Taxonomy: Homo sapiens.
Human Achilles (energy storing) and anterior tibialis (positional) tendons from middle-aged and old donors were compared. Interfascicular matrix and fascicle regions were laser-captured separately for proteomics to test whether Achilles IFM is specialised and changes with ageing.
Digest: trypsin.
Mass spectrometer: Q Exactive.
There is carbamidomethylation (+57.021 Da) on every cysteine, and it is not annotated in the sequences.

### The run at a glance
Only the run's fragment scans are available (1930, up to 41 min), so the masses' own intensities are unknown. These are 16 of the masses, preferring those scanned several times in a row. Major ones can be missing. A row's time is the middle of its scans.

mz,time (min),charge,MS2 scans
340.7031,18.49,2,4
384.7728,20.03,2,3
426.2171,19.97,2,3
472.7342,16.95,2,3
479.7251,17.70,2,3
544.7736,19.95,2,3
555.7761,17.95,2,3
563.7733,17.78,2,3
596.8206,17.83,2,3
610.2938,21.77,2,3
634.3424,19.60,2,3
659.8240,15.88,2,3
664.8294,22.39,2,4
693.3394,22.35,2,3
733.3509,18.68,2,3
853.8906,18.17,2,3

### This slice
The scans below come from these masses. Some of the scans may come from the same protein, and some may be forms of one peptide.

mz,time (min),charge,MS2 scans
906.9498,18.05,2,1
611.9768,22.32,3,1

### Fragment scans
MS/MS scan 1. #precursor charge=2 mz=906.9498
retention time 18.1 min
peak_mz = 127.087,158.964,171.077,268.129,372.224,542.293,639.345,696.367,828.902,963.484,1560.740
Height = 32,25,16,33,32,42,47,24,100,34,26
Interpreted peaks: 171.077 (int P[Oxidation]G) | 268.129 (int GPP[Oxidation]) | 372.224 (y4) | 542.293 (y6) | 639.345 (y7) | 696.367 (y8) | 828.902 (y19++) | 963.484 (y11)
Best hit: VGPP[Oxidation]GPSGNAGPP[Oxidation]GPP[Oxidation]GPAGK (confidence 30%)

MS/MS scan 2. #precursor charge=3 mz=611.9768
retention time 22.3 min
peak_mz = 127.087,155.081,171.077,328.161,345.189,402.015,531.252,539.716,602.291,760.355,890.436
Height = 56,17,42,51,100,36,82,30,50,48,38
Interpreted peaks: 127.087 (a2) | 155.081 (b2) | 171.077 (int P[Oxidation]G) | 328.161 (y3-NH3) | 345.189 (y3) | 531.252 (y5) | 602.291 (y6) | 760.355 (y8) | 890.436 (b10)
Best hit: GPP[Oxidation]GPQGLP[Oxidation]GLAGTAGEP[Oxidation]GR (confidence 35%)

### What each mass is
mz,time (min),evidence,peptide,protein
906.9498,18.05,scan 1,VGPP[Oxidation]GPSGNAGPP[Oxidation]GPP[Oxidation]GPAGK (only a guess),"COL1A1, if the peptide is right"
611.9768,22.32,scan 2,GPP[Oxidation]GPQGLP[Oxidation]GLAGTAGEP[Oxidation]GR (only a guess),"COL3A1, if the peptide is right"